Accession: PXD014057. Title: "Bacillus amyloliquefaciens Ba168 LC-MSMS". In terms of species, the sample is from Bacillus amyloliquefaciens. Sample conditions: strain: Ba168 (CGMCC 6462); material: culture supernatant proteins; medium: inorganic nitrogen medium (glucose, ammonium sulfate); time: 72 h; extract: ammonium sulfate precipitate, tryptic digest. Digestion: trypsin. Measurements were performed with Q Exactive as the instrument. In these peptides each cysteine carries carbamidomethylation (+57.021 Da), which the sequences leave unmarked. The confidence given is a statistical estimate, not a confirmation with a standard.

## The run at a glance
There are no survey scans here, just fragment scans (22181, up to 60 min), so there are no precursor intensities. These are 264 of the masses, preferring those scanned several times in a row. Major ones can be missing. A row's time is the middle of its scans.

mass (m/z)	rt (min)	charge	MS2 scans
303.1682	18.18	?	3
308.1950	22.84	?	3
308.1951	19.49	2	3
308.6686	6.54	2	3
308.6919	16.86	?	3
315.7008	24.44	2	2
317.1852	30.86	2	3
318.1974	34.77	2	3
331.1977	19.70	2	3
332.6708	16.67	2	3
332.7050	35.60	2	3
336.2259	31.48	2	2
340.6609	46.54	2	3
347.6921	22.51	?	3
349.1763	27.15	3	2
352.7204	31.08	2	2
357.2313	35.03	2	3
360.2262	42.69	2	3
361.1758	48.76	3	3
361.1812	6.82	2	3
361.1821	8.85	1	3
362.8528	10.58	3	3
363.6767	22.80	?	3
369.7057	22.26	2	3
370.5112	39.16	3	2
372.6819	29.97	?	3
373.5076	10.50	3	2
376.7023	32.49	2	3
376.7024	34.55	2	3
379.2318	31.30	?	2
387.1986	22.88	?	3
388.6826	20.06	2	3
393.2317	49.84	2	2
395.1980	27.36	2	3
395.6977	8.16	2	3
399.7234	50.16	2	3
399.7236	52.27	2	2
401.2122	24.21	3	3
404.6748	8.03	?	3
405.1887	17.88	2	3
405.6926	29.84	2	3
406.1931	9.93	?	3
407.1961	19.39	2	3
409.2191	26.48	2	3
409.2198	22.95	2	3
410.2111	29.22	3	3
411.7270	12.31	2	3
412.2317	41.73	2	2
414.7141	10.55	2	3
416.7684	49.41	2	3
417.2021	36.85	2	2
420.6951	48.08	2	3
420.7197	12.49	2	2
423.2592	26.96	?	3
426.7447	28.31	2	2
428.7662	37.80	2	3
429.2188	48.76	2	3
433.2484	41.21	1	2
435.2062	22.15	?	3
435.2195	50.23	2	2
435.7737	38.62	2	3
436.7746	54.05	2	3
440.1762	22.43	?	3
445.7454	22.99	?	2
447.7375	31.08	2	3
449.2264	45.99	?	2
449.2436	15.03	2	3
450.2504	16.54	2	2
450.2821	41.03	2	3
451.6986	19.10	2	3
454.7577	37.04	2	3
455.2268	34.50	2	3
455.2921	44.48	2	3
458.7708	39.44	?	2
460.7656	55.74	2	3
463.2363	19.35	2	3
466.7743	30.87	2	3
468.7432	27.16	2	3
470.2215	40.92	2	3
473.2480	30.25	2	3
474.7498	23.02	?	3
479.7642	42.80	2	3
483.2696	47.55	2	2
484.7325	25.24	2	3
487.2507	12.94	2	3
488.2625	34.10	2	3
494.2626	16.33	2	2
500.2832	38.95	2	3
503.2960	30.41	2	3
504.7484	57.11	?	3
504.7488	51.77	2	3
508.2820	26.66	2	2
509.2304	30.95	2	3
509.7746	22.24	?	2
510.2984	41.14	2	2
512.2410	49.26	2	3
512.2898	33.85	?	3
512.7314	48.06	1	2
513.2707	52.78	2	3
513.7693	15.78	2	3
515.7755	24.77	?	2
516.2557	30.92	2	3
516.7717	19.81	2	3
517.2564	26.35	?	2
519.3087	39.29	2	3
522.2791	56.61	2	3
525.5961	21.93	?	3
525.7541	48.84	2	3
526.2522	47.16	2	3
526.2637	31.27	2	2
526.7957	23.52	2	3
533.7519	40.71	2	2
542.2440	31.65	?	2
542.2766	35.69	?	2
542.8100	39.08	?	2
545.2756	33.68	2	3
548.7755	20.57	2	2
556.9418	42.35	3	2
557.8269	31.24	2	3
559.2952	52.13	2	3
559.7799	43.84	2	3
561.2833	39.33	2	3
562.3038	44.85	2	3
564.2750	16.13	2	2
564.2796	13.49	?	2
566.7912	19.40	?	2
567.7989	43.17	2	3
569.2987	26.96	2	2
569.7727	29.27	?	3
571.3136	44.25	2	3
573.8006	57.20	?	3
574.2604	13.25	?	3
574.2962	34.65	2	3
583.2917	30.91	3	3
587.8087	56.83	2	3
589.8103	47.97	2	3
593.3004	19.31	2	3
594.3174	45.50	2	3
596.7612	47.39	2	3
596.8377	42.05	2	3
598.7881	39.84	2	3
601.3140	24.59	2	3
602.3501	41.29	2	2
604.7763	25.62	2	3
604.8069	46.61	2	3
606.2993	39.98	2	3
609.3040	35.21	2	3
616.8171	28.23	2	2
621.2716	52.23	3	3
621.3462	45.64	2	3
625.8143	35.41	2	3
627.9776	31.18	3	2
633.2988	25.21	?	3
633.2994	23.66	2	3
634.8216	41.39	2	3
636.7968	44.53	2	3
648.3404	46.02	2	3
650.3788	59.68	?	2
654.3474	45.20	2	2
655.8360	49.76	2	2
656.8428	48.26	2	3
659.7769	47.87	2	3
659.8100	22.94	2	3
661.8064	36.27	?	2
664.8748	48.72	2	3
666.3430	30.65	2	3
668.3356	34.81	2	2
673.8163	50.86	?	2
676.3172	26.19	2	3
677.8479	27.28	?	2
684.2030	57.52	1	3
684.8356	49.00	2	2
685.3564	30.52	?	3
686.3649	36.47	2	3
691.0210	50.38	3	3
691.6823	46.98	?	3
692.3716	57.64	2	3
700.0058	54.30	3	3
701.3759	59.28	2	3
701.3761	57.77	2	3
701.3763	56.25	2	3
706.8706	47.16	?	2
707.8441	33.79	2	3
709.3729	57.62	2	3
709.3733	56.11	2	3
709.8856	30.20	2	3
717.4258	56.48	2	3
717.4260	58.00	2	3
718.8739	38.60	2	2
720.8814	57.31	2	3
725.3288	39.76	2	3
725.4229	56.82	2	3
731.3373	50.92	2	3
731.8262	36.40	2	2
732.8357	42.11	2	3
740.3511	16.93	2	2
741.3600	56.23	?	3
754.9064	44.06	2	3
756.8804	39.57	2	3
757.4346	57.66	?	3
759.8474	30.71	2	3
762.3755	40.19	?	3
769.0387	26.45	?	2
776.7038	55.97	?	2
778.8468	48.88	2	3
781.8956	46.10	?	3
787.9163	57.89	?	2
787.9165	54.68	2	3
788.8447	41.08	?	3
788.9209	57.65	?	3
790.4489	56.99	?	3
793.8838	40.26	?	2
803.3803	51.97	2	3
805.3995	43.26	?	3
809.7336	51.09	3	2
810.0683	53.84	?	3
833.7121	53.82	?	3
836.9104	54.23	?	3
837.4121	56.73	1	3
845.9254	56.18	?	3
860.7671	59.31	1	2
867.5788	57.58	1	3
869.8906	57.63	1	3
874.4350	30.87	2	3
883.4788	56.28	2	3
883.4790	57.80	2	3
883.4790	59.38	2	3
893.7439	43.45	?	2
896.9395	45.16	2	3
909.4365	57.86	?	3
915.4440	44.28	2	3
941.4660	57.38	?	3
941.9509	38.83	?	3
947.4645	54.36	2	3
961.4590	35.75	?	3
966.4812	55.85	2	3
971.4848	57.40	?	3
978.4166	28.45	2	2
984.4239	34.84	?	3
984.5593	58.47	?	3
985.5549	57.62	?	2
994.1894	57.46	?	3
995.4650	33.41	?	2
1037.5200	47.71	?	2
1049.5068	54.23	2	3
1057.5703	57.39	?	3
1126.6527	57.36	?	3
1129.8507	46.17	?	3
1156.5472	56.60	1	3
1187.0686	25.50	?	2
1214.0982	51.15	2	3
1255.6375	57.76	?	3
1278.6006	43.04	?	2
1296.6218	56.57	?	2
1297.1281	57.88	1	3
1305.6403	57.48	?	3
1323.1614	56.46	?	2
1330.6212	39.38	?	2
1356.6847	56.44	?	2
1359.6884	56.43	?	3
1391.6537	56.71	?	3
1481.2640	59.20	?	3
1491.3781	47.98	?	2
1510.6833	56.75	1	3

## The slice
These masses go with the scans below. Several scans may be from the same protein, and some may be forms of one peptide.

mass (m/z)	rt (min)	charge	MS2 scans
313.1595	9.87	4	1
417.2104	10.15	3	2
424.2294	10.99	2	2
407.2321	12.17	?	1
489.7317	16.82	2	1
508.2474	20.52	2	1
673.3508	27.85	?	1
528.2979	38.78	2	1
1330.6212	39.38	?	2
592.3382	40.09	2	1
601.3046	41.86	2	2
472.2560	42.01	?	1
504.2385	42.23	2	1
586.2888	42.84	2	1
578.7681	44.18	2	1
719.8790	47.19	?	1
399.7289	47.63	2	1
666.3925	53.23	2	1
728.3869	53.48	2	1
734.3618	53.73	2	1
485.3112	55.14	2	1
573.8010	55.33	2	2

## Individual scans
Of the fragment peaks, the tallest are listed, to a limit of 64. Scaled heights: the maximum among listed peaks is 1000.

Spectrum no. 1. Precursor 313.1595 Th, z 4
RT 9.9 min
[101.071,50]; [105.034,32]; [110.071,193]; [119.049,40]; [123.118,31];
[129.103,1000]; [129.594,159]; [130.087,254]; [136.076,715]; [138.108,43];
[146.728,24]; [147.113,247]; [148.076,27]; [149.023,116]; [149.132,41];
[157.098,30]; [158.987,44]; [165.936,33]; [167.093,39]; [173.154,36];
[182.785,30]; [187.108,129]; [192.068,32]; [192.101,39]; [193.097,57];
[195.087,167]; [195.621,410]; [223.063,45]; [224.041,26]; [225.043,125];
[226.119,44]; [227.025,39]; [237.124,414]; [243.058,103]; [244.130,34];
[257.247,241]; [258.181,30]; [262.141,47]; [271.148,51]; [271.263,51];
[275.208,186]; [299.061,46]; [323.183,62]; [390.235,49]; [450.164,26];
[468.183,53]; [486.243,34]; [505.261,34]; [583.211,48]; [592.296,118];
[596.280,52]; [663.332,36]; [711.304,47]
Ion assignments:
y1 +K: 147.113
y2 +K: 275.208
y2++: 138.108
y3 +D: 390.235
y3++: 195.621
y4 +D: 505.261
y5 +S: 592.296
y6 +A: 663.332
y1-H2O: 129.103
y1-NH3: 130.087
y2-NH3: 258.181
y2-NH3++: 129.594
y3-NH3++: 187.108
y4-H2O++: 244.130
a2: 237.124
int(GH-CO): 167.093
int(GH): 195.087
int(KGH): 323.183
int(YKGH): 486.243
imm. H: 110.071
imm. Y: 136.076
Ranking:
- TYKGHASDDKK, probability 0.99
Source protein: Small ribosomal subunit protein uS19 (rpsS, V5ISF6)

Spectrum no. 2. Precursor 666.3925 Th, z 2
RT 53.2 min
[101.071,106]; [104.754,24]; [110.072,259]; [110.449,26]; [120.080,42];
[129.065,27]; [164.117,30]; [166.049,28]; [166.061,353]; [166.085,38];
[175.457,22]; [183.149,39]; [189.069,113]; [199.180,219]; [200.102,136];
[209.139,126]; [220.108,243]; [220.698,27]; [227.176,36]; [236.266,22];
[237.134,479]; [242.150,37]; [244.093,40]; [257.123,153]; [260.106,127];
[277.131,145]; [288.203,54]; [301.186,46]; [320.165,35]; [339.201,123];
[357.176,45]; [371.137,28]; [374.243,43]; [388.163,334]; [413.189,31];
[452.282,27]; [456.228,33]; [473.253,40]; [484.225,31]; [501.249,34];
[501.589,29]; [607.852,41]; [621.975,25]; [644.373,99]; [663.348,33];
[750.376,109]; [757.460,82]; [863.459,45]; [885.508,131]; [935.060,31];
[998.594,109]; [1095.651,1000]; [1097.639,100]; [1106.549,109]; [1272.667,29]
Ion assignments:
y2 +LR: 288.203
y5 +VQE: 644.373
y6 +I: 757.460
y7 +Q: 885.508
y8 +L: 998.594
y9 +P: 1095.651
b2 +VH: 237.134
y10-H2O++: 607.852
a2: 209.139
int(LQ): 242.150
int(PLQ): 339.201
int(VQE): 357.176
imm. Q: 101.071
imm. H: 110.072
Ranking:
- VHPLQIVQELR, probability 0.99
Source protein: Alpha-acetolactate synthase (alsS, M9TF00)

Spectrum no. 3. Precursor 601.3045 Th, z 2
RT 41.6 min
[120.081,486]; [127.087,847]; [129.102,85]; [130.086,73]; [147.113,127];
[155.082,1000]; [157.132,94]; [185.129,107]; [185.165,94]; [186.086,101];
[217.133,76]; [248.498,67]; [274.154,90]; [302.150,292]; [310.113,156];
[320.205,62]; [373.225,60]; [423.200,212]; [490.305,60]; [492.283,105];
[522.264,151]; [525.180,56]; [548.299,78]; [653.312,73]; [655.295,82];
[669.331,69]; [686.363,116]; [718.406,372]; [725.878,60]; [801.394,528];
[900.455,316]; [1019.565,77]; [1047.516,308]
Ion assignments:
y1 +K: 147.113
y4 +LMT: 492.283
y6 +GH: 686.363
y7 +D: 801.394
y8 +V: 900.455
y9 +F: 1047.516
b2 +GP: 155.082
b3 +F: 302.150
y1-H2O: 129.102
y1-NH3: 130.086
y6-NH3: 669.331
a2: 127.087
a3: 274.154
int(DGH): 310.113
int(DGHL): 423.200
imm. F: 120.081
Ranking:
- GPFVDGHLMTK, probability 0.99
Source protein: Small ribosomal subunit protein uS19 (rpsS, V5ISF6)

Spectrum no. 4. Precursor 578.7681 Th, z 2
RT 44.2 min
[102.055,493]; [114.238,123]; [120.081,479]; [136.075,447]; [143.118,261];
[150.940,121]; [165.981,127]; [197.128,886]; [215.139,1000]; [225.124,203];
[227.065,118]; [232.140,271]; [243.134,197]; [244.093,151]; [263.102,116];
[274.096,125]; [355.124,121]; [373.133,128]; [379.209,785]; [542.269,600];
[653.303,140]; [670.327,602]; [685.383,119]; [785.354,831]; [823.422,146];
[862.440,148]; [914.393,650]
Ion assignments:
y2 +GR: 232.140
y3 +F: 379.209
y4 +Y: 542.269
y5 +Q: 670.327
y6 +D: 785.354
y7 +E: 914.393
b2 +EL: 243.134
y5-NH3: 653.303
b2-H2O: 225.124
a1: 102.055
a2: 215.139
int(DQ): 244.093
int(EDQ-H2O): 355.124
int(EDQ): 373.133
imm. F: 120.081
imm. Y: 136.075
Ranking:
- ELEDQYFGR, probability 0.99
Source protein: Alpha-acetolactate synthase (alsS, M9TF00)

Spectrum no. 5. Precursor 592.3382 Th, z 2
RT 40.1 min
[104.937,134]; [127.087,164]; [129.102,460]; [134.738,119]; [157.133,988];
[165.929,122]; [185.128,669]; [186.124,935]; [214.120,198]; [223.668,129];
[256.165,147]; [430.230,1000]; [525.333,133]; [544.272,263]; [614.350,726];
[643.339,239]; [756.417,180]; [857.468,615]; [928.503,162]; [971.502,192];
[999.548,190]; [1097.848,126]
Ion assignments:
y4: 430.230
y5 +N: 544.272
y6 +V: 643.339
y7 +L: 756.417
y8 +T: 857.468
y9 +A: 928.503
y10 +A: 999.548
b2 +AI: 185.128
b3 +A: 256.165
y1-H2O: 129.102
a2: 157.133
int(VN-CO): 186.124
int(VN): 214.120
Ranking:
- AIAATLVNPGEK, probability 0.99
Source protein: Alpha-acetolactate synthase (alsS, M9TF00)

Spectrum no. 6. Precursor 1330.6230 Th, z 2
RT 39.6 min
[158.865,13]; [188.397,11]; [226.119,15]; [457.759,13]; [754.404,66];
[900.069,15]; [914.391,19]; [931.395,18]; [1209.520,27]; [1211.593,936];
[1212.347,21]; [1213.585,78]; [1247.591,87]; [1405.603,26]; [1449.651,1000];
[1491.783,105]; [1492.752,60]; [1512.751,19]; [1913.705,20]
Ion assignments: none made
Ranking: unidentified

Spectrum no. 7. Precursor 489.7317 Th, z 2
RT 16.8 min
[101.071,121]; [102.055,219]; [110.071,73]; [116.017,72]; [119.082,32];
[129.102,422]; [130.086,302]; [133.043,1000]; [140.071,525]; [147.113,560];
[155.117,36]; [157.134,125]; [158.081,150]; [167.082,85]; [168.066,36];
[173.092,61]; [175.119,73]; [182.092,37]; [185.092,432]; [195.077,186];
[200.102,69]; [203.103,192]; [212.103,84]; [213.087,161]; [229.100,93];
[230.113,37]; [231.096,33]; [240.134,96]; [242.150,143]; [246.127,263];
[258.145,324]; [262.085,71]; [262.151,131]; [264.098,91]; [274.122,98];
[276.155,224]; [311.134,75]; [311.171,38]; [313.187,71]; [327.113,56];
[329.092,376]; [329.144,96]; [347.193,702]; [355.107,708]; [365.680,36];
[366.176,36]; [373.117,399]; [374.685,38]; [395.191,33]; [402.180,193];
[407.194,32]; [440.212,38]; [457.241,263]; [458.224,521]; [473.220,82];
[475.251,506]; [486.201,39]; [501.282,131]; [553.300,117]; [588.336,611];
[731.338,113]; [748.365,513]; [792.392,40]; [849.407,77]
Ion assignments:
y1 +K: 147.113
y2 +E: 276.155
y3 +A: 347.193
y4 +Q: 475.251
y5 +L: 588.336
y6 +C: 748.365
y6++: 374.685
y7 +T: 849.407
b2 +ET: 231.096
y1-H2O: 129.102
y1-NH3: 130.086
y2-H2O: 258.145
y4-H2O: 457.241
y4-NH3: 458.224
y6-NH3: 731.338
y6-H2O++: 365.680
y6-NH3++: 366.176
b2-H2O: 213.087
b3-H2O: 373.117
b4-H2O: 486.201
a1: 102.055
a2: 203.103
int(QA): 200.102
int(LQ): 242.150
int(CL-CO): 246.127
int(TC): 262.085
int(CL): 274.122
int(QAE-H2O): 311.134
int(LQA): 313.187
int(QAE): 329.144
int(CLQ): 402.180
int(CLQA): 473.220
imm. Q: 101.071
imm. C(cam): 133.043
Ranking:
- ETCLQAEK, probability 0.99
Source protein: Phosphoserine phosphatase (BKP66_11330, A0AAP7N6J4)

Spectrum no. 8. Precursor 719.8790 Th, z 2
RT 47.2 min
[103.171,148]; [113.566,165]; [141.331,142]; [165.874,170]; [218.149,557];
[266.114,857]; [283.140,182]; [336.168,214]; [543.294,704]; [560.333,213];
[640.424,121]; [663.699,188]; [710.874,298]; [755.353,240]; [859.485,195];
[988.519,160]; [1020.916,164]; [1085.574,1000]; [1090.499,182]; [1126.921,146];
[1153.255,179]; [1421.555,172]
Ion assignments:
y2 +AK: 218.149
y6: 560.333
y9 +EAV: 859.485
y10 +E: 988.519
y11 +P: 1085.574
y11++: 543.294
b3 +QGP: 283.140
b3-NH3: 266.114
b4-H2O: 336.168
b12-H2O: 1090.499
precursor-H2O++: 710.874
Ranking:
- QGPAPEEAVSAAIAK, probability 0.90
Source protein: Alpha-acetolactate synthase (alsS, M9TF00)

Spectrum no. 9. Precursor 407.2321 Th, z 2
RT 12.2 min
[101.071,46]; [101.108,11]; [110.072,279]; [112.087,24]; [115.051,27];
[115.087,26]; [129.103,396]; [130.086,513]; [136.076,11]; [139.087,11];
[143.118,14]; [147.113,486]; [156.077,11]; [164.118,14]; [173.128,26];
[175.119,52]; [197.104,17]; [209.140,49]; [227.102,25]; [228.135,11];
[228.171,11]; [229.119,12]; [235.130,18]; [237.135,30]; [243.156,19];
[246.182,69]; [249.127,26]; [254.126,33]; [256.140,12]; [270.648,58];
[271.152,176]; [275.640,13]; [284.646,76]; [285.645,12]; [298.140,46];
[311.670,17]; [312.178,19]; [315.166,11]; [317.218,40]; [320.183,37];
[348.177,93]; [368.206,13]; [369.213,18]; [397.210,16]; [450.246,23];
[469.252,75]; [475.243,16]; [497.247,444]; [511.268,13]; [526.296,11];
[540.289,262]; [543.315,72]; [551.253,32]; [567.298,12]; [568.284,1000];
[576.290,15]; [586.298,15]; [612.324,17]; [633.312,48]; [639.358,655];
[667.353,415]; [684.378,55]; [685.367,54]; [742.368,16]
Ion assignments:
y1 +K: 147.113
y2 +V: 246.182
y3 +A: 317.218
y5 +PE: 543.315
b2 +GG: 115.051
b3 +R: 271.152
b4 +P: 368.206
b5 +E: 497.247
b5++: 249.127
b6 +A: 568.284
b6++: 284.646
b7 +V: 667.353
y1-H2O: 129.103
y1-NH3: 130.086
y2-H2O: 228.171
b3-NH3: 254.126
b6-NH3: 551.253
b6-H2O++: 275.640
a3: 243.156
a5: 469.252
a6: 540.289
a7: 639.358
int(PE): 227.102
int(PEA): 298.140
int(PEAV): 397.210
imm. K: 101.108
imm. R-NH3: 112.087
Ranking:
- GGRPEAVK, probability 0.99
Source protein: Alpha-acetolactate synthase (alsS, M9TF00)

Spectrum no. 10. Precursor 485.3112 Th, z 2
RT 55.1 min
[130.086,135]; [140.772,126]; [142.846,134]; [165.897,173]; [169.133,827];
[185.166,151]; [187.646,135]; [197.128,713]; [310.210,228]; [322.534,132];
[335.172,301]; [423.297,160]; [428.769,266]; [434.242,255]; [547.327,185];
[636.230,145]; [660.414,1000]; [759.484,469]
Ion assignments:
y3 +GMK: 335.172
y4 +V: 434.242
y5 +L: 547.327
y6 +L: 660.414
y7 +V: 759.484
y8++ +P: 428.769
b3 +LPV: 310.210
b4 +L: 423.297
y1-NH3: 130.086
int(PV-CO): 169.133
int(PV): 197.128
Ranking:
- LPVLLVGMK, probability 0.99
Source protein: Alpha-acetolactate synthase (alsS, M9TF00)

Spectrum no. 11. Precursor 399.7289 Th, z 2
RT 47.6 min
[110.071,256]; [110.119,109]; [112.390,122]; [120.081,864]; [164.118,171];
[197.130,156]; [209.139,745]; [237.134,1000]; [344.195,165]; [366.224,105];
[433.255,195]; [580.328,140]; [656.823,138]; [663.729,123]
Ion assignments:
b2 +HV: 237.134
b4 +PV: 433.255
b5 +F: 580.328
a2: 209.139
int(VP): 197.130
int(PVF): 344.195
imm. H: 110.071
imm. F: 120.081
Ranking:
- HVPVFIS, probability 0.90
Source protein: Small ribosomal subunit protein uS19 (rpsS, V5ISF6)

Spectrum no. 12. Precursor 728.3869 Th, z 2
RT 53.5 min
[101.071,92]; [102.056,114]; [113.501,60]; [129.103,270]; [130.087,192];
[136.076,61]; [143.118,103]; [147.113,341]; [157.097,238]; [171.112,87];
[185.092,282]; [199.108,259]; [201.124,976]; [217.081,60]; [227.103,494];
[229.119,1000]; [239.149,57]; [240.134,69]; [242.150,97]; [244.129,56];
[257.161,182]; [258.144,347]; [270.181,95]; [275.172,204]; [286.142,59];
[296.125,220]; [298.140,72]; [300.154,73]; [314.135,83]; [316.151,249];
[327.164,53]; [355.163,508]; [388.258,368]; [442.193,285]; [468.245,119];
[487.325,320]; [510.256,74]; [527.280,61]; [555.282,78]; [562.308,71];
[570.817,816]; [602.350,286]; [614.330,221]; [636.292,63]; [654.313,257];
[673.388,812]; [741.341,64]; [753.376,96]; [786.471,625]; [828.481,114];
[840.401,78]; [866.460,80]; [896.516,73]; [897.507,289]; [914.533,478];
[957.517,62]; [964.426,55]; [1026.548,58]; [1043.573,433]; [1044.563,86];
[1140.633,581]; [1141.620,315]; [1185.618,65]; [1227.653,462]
Ion assignments:
y1 +K: 147.113
y2 +Q: 275.172
y3 +L: 388.258
y4 +V: 487.325
y5 +D: 602.350
y6 +A: 673.388
y7 +L: 786.471
y8 +Q: 914.533
y9 +E: 1043.573
y10 +P: 1140.633
y10++: 570.817
y11 +S: 1227.653
y11++: 614.330
b2 +VE: 229.119
b3 +S: 316.151
y1-H2O: 129.103
y1-NH3: 130.087
y2-H2O: 257.161
y2-NH3: 258.144
y8-H2O: 896.516
y8-NH3: 897.507
y9-NH3: 1026.548
y10-NH3++: 562.308
b3-H2O: 298.140
a2: 201.124
int(SP-CO): 157.097
int(SP): 185.092
int(PE-CO): 199.108
int(ES): 217.081
int(PE): 227.103
int(QL): 242.150
int(ADV): 286.142
int(ESP-H2O): 296.125
int(LAD): 300.154
int(ESP): 314.135
int(PEQ): 355.163
int(SPEQ): 442.193
int(PEQL): 468.245
int(PEQLAD): 654.313
imm. Q: 101.071
imm. E: 102.056
Ranking:
- VESPEQLADVLQK, probability 0.99
Source protein: Alpha-acetolactate synthase (alsS, M9TF00)

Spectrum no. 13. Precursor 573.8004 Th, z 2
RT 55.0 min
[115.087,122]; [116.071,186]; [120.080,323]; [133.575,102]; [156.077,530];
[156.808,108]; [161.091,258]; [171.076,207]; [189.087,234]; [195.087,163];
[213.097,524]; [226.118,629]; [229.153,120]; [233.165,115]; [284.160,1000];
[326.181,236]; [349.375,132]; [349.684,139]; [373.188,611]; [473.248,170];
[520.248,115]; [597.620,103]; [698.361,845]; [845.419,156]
Ion assignments:
y1 +H: 156.077
y2 +G: 213.097
y3 +I: 326.181
y4 +F: 473.248
y6 +PQ: 698.361
y6++: 349.684
y7 +F: 845.419
b2 +ST: 189.087
y2-H2O: 195.087
b2-H2O: 171.076
b3-H2O: 284.160
a2: 161.091
int(PQ): 226.118
int(FPQ): 373.188
imm. F: 120.080
Ranking:
- STIFPQFIGH, probability 0.99
Source protein: Small ribosomal subunit protein uS19 (rpsS, V5ISF6)

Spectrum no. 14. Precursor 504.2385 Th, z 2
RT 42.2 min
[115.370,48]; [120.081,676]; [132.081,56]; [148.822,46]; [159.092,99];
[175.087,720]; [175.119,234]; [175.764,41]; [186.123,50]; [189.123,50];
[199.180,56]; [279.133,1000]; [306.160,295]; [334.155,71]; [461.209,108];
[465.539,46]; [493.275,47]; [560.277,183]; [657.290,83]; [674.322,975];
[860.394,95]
Ion assignments:
y1 +R: 175.119
y4 +NGD: 461.209
y5 +V: 560.277
y6 +N: 674.322
y7 +W: 860.394
b2 +FW: 334.155
y6-NH3: 657.290
a2: 306.160
imm. F: 120.081
imm. W: 159.092
Ranking:
- FWNVNGDR, probability 0.99
Source protein: Alpha-acetolactate synthase (alsS, M9TF00)

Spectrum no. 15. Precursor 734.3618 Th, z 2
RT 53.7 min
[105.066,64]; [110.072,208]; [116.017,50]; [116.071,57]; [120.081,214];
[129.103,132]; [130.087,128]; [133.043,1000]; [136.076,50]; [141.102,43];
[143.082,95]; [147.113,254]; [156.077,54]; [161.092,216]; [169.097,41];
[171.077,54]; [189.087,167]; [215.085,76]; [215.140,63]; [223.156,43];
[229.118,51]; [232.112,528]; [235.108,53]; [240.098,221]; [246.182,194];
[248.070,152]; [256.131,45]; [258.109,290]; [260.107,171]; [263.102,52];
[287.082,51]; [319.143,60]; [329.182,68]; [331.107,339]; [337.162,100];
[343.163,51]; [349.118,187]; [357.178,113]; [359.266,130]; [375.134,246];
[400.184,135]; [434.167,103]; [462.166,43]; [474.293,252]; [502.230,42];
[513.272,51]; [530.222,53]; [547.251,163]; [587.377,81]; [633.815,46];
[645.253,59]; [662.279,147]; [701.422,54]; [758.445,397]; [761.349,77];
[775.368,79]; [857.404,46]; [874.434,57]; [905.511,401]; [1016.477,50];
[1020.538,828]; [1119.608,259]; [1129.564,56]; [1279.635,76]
Ion assignments:
y1 +K: 147.113
y2 +V: 246.182
y3 +I: 359.266
y4 +D: 474.293
y5 +I: 587.377
y6 +N: 701.422
y7 +G: 758.445
y8 +F: 905.511
y9 +D: 1020.538
y10 +V: 1119.608
y11 +C: 1279.635
b2 +TS: 189.087
b3 +C: 349.118
y1-H2O: 129.103
y1-NH3: 130.087
b2-H2O: 171.077
b3-H2O: 331.107
a2: 161.092
int(ID): 229.118
int(CV-CO): 232.112
int(DF-CO): 235.108
int(SC): 248.070
int(CV): 260.107
int(DF): 263.102
int(FGN): 319.143
int(NID): 343.163
int(CVD): 375.134
int(GNID): 400.184
int(DFGN): 434.167
int(SCVD): 462.166
imm. F: 120.081
imm. C(cam): 133.043
Ranking:
- TSCVDFGNIDIVK, probability 0.99
Source protein: Alpha-acetolactate synthase (alsS, M9TF00)

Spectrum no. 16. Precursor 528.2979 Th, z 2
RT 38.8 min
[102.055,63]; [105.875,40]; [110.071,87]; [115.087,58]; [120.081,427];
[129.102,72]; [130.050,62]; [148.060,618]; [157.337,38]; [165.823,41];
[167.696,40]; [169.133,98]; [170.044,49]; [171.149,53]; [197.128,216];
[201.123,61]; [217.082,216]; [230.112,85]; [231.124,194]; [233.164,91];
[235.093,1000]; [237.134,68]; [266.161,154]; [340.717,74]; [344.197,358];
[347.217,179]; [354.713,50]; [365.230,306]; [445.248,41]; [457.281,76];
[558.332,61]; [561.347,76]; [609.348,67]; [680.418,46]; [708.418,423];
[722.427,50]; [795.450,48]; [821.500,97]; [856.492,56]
Ion assignments:
y1 +E: 148.060
y2 +S: 235.093
b2 +KH: 266.161
b3 +V: 365.230
b5 +PV: 561.347
b6 +F: 708.418
b6++: 354.713
b7 +I: 821.500
y1-H2O: 130.050
y2-H2O: 217.082
b3-H2O: 347.217
int(VP-CO): 169.133
int(VP): 197.128
int(IS): 201.123
int(HV): 237.134
int(PVF): 344.197
int(PVFI): 457.281
imm. E: 102.055
imm. H: 110.071
imm. F: 120.081
Ranking:
- KHVPVFISE, probability 0.99
Source protein: Small ribosomal subunit protein uS19 (rpsS, V5ISF6)

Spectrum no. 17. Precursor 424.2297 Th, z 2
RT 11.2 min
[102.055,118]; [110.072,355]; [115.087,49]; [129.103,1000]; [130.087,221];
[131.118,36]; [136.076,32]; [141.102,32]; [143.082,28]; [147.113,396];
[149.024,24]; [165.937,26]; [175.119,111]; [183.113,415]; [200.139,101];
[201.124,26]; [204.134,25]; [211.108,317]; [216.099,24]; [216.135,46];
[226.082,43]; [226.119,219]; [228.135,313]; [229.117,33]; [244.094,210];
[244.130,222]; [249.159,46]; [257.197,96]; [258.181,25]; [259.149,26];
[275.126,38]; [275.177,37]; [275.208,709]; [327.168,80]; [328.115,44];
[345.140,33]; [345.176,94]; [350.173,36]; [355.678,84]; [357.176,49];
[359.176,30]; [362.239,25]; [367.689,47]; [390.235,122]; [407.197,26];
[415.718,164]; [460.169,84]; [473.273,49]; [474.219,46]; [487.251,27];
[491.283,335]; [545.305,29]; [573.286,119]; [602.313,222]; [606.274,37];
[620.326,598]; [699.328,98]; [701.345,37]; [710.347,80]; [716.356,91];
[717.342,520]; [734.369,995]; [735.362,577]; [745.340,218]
Ion assignments:
y1 +K: 147.113
y2 +K: 275.208
y3 +D: 390.235
y4 +T: 491.283
y5 +E: 620.326
y6 +N: 734.369
y6++: 367.689
b2 +LN: 228.135
b3 +E: 357.176
b6 +TDK: 701.345
y1-H2O: 129.103
y1-NH3: 130.087
y2-H2O: 257.197
y2-NH3: 258.181
y4-H2O: 473.273
y5-H2O: 602.313
y6-H2O: 716.356
y6-NH3: 717.342
y6-NH3++: 359.176
b2-NH3: 211.108
a2: 200.139
precursor-NH3++: 415.718
int(NE-CO): 216.099
int(DK-CO): 216.135
int(NE-H2O): 226.082
int(NE): 244.094
int(DK): 244.130
int(TDK-H2O): 327.168
int(NET): 345.140
int(TDK): 345.176
int(NETD): 460.169
int(ETDK): 474.219
imm. E: 102.055
Ranking:
- LNETDKK, probability 0.99
Source protein: Small ribosomal subunit protein uS19 (rpsS, V5ISF6)

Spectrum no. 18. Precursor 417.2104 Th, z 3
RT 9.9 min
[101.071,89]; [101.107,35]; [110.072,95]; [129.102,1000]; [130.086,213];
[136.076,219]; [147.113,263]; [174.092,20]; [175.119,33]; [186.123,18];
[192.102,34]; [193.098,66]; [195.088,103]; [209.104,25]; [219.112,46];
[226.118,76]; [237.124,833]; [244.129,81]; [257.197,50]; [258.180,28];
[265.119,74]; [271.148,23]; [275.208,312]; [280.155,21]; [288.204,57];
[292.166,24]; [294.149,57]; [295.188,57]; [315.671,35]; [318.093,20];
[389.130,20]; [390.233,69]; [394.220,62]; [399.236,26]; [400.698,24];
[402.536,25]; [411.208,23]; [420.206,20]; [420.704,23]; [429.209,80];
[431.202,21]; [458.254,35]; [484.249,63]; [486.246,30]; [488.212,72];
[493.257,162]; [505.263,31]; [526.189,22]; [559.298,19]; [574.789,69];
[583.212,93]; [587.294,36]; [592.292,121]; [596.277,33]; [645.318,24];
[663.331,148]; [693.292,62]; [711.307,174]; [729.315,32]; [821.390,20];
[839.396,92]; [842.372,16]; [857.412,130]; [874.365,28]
The same neutral mass as scan 1, in a different charge state and at about the same time. Shared peaks include that scan's y1, y2, y3, y4, y5 and y6.
Ion assignments:
y1 +K: 147.113
y2 +K: 275.208
y3 +D: 390.233
y4 +D: 505.263
y5 +S: 592.292
y6 +A: 663.331
y7++ +H: 400.698
y8 +G: 857.412
y8++: 429.209
y9++ +K: 493.257
y10++ +Y: 574.789
b2 +TY: 265.119
b5 +KGH: 587.294
b5++: 294.149
b9++: 488.212
y1-H2O: 129.102
y1-NH3: 130.086
y2-H2O: 257.197
y2-NH3: 258.180
y4-H2O++: 244.129
y6-H2O: 645.318
y8-H2O: 839.396
y8-H2O++: 420.206
y9-H2O++: 484.249
b8-H2O: 842.372
a2: 237.124
a5: 559.298
precursor-H2O+++: 411.208
int(KG): 186.123
int(GH): 195.088
int(HA): 209.104
int(YK): 292.166
int(SDD): 318.093
int(ASDD): 389.130
int(KGHA): 394.220
int(YKGH): 486.246
imm. K: 101.107
imm. H: 110.072
imm. Y: 136.076
Ranking:
- TYKGHASDDKK, probability 0.99
Source protein: Small ribosomal subunit protein uS19 (rpsS, V5ISF6)

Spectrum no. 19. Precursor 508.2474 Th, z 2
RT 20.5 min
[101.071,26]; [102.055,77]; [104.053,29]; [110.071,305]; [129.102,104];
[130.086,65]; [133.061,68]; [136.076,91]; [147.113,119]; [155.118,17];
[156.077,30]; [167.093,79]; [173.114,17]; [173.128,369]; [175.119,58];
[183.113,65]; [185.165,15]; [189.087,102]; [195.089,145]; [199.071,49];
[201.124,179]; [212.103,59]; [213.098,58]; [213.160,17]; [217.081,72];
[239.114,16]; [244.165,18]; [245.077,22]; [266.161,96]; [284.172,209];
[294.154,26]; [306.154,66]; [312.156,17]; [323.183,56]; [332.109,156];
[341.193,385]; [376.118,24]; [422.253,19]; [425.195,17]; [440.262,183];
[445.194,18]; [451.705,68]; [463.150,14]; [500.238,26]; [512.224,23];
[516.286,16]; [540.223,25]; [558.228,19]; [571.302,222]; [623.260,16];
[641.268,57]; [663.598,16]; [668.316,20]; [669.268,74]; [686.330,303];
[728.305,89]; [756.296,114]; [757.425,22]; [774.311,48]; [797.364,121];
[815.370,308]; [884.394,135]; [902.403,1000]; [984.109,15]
Ion assignments:
y1 +K: 147.113
y2 +H: 284.172
y3 +G: 341.193
y4 +V: 440.262
y5 +M: 571.302
y6 +D: 686.330
y7 +E: 815.370
y8 +S: 902.403
y8++: 451.705
b2 +IS: 201.124
b4 +ED: 445.194
y1-H2O: 129.102
y1-NH3: 130.086
y2-H2O: 266.161
y3-H2O: 323.183
y4-H2O: 422.253
y6-H2O: 668.316
y7-H2O: 797.364
y8-H2O: 884.394
b2-H2O: 183.113
b3-H2O: 312.156
b5-H2O: 558.228
a2: 173.128
int(GH-CO): 167.093
int(SE-CO): 189.087
int(GH): 195.089
int(SE-H2O): 199.071
int(SE): 217.081
int(ED): 245.077
int(VGH): 294.154
int(SED): 332.109
int(EDM): 376.118
int(MVGH): 425.195
int(SEDM): 463.150
imm. E: 102.055
imm. M: 104.053
imm. H: 110.071
Ranking:
- ISEDMVGHK, probability 0.99
Source protein: Small ribosomal subunit protein uS19 (rpsS, V5ISF6)

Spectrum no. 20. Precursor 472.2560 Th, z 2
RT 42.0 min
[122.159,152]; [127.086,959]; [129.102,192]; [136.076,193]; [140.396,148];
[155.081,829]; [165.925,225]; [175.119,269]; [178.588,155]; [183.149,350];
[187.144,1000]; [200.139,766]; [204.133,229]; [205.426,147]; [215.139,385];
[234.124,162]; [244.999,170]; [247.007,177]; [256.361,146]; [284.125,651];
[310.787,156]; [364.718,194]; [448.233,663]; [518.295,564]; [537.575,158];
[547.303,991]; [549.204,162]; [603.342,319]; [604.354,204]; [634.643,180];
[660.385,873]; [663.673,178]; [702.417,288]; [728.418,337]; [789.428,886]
Ion assignments:
y1 +R: 175.119
y3 +LC: 448.233
y4 +V: 547.303
y5 +L: 660.385
y6 +E: 789.428
b2 +GP: 155.081
b3 +E: 284.125
a2: 127.086
Ranking:
- GPELVLCR, probability 0.99
Source protein: Alpha-acetolactate synthase (alsS, M9TF00)

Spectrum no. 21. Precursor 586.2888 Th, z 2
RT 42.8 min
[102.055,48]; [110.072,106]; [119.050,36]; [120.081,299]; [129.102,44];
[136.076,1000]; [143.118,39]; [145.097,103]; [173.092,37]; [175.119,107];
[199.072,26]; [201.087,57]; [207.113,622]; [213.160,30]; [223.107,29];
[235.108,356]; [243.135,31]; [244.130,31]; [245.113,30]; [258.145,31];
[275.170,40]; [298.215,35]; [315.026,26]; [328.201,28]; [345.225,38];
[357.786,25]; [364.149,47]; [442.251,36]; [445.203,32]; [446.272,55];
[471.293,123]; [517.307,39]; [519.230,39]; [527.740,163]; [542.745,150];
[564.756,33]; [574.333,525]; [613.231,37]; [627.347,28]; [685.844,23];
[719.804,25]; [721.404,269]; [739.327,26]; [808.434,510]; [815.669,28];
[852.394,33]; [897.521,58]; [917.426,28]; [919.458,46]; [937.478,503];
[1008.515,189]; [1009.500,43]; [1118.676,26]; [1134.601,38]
Ion assignments:
y1 +R: 175.119
y3 +GL: 345.225
y4 +T: 446.272
y5 +A: 517.307
y6 +G: 574.333
y7 +F: 721.404
y8 +S: 808.434
y9 +E: 937.478
y10 +A: 1008.515
b2 +YA: 235.108
b3 +E: 364.149
y3-NH3: 328.201
y9-H2O: 919.458
a2: 207.113
int(AT-CO): 145.097
int(AT): 173.092
int(AE): 201.087
imm. E: 102.055
imm. F: 120.081
imm. Y: 136.076
Ranking:
- YAESFGATGLR, probability 0.99
Source protein: Alpha-acetolactate synthase (alsS, M9TF00)

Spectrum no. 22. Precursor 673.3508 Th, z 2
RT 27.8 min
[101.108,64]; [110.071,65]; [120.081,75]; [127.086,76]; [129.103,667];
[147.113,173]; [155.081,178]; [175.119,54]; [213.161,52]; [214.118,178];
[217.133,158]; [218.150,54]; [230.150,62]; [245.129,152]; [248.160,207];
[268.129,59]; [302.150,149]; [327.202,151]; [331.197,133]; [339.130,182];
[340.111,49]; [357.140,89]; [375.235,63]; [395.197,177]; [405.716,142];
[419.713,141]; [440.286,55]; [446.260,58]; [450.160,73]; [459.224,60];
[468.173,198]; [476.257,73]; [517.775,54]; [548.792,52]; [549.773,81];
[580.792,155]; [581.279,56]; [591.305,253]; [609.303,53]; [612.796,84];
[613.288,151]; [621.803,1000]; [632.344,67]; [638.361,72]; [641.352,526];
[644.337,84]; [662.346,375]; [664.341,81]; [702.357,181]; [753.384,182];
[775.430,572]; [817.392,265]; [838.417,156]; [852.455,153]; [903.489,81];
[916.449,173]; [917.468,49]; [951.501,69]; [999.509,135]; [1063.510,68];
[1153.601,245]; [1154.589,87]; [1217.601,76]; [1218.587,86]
Ion assignments:
y1 +K: 147.113
y2 +T: 248.160
y3 +M(+15.99): 395.197
y6 +GHL: 702.357
y7 +D: 817.392
y8 +V: 916.449
y9 +F: 1063.510
y10++ +P: 580.792
y11 +G: 1217.601
y11++: 609.303
b6: 644.337
b8 +GH: 838.417
b8++: 419.713
b9 +L: 951.501
b9++: 476.257
b10++ +M(+15.99): 549.773
y1-H2O: 129.103
y2-H2O: 230.150
y3-CH4SO: 331.197
y6-CH4SO: 638.361
y7-CH4SO: 753.384
y8-CH4SO: 852.455
y10-CH4SO++: 548.792
y11-CH4SO: 1153.601
a1: 101.108
precursor-CH4SO++: 641.352
precursor-H2O++: 664.341
int(GPF): 302.150
int(PFVD): 459.224
imm. H: 110.071
imm. F: 120.081
Ranking:
- KGPFVDGHLM(+15.99)TK, probability 0.99
Source protein: Small ribosomal subunit protein uS19 (rpsS, V5ISF6)

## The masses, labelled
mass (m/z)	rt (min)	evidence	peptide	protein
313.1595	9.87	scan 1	TYKGHASDDKK	rpsS
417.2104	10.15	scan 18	TYKGHASDDKK	rpsS
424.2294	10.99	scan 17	LNETDKK	rpsS
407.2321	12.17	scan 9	GGRPEAVK	alsS
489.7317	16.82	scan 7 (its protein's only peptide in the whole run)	ETCLQAEK	Phosphoserine phosphatase (A0AAP7N6J4) (rests on one peptide)
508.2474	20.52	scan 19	ISEDMVGHK	rpsS
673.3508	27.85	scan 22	KGPFVDGHLM(+15.99)TK	rpsS
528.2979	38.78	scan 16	KHVPVFISE	rpsS
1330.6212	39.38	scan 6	unknown	-
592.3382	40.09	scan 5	AIAATLVNPGEK	alsS
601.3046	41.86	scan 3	GPFVDGHLMTK	rpsS
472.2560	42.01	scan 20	GPELVLCR	alsS
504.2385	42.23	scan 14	FWNVNGDR	alsS
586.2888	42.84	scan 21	YAESFGATGLR	alsS
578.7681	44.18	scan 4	ELEDQYFGR	alsS
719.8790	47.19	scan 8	QGPAPEEAVSAAIAK	alsS
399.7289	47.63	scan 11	HVPVFIS	rpsS
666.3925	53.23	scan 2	VHPLQIVQELR	alsS
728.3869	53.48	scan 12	VESPEQLADVLQK	alsS
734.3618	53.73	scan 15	TSCVDFGNIDIVK	alsS
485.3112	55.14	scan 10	LPVLLVGMK	alsS
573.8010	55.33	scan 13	STIFPQFIGH	rpsS

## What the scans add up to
- Scans 1, 3, 11, 13, 16, 17, 18, 19 and 22: 8 peptides of Small ribosomal subunit protein uS19 (rpsS, V5ISF6). These scans cover residues 7-18, 22-28, 38-47, 56-70 and 79-89 of its 92 residues.
- Scans 2, 4, 5, 8, 9, 10, 12, 14, 15, 20 and 21: 11 peptides of Alpha-acetolactate synthase (alsS, M9TF00). These scans cover residues 52-59, 193-207, 213-229, 255-263, 296-303, 375-385, 433-444 and 495-531 of its 571 residues.